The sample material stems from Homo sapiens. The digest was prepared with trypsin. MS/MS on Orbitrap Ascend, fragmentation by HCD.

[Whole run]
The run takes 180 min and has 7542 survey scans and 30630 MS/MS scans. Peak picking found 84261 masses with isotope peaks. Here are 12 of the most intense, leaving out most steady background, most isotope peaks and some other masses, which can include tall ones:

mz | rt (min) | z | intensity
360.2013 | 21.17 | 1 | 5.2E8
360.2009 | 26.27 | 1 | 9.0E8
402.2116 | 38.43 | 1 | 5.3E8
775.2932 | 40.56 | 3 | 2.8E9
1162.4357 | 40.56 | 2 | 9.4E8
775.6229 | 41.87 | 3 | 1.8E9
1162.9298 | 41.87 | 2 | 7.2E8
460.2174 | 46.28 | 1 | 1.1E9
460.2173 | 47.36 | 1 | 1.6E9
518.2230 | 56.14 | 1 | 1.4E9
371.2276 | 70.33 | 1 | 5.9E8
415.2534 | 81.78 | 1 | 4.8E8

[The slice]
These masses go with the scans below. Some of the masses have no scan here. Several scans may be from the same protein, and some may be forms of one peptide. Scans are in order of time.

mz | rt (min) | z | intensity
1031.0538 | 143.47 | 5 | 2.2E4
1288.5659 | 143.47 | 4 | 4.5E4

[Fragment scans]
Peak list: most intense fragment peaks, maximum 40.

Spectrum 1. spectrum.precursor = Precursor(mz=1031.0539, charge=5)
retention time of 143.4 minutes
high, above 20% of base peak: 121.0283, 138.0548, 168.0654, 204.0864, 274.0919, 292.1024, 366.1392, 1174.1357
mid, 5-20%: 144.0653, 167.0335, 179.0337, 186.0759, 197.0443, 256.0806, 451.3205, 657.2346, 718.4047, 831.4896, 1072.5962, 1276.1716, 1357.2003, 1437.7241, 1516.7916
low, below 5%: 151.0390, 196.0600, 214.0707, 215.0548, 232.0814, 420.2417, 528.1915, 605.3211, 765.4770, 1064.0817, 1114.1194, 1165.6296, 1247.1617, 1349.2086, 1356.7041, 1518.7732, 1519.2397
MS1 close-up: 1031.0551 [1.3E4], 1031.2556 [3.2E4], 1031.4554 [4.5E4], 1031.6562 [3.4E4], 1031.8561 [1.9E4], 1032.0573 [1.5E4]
Likeliest peptide: (+304.21)-DGQLLPSSN(+3007.06)YSNIK(+304.21) (confidence 90%)
Peak identities: 138.0548 = oxonium HexNAc fragment, 144.0653 = oxonium HexNAc fragment, 168.0654 = oxonium HexNAc-2H2O, 186.0759 = oxonium HexNAc-H2O, 204.0864 = oxonium HexNAc, 274.0919 = oxonium NeuAc-H2O, 292.1024 = oxonium NeuAc, 366.1392 = oxonium HexHexNAc, 420.2417 = b1, 451.3205 = y1, 528.1915 = oxonium Hex2HexNAc, 605.3211 = b3, 657.2346 = oxonium HexHexNAcNeuAc, 718.4047 = b4, 765.4770 = y4, 831.4896 = b5, 1072.5962 = Y0^2, 1174.1357 = Y1^2, 1247.1617 = Y1+Fuc^2, 1356.7041 = Y3^2, 1357.2003 = Y3^2 iso1, 1437.7241 = Y4^2

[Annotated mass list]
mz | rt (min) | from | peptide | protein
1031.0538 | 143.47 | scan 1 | (+304.21)-DGQLLPSSN(+3007.06)YSNIK(+304.21) | NCAM1
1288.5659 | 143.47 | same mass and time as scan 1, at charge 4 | (+304.21)-DGQLLPSSN(+3007.06)YSNIK(+304.21) | NCAM1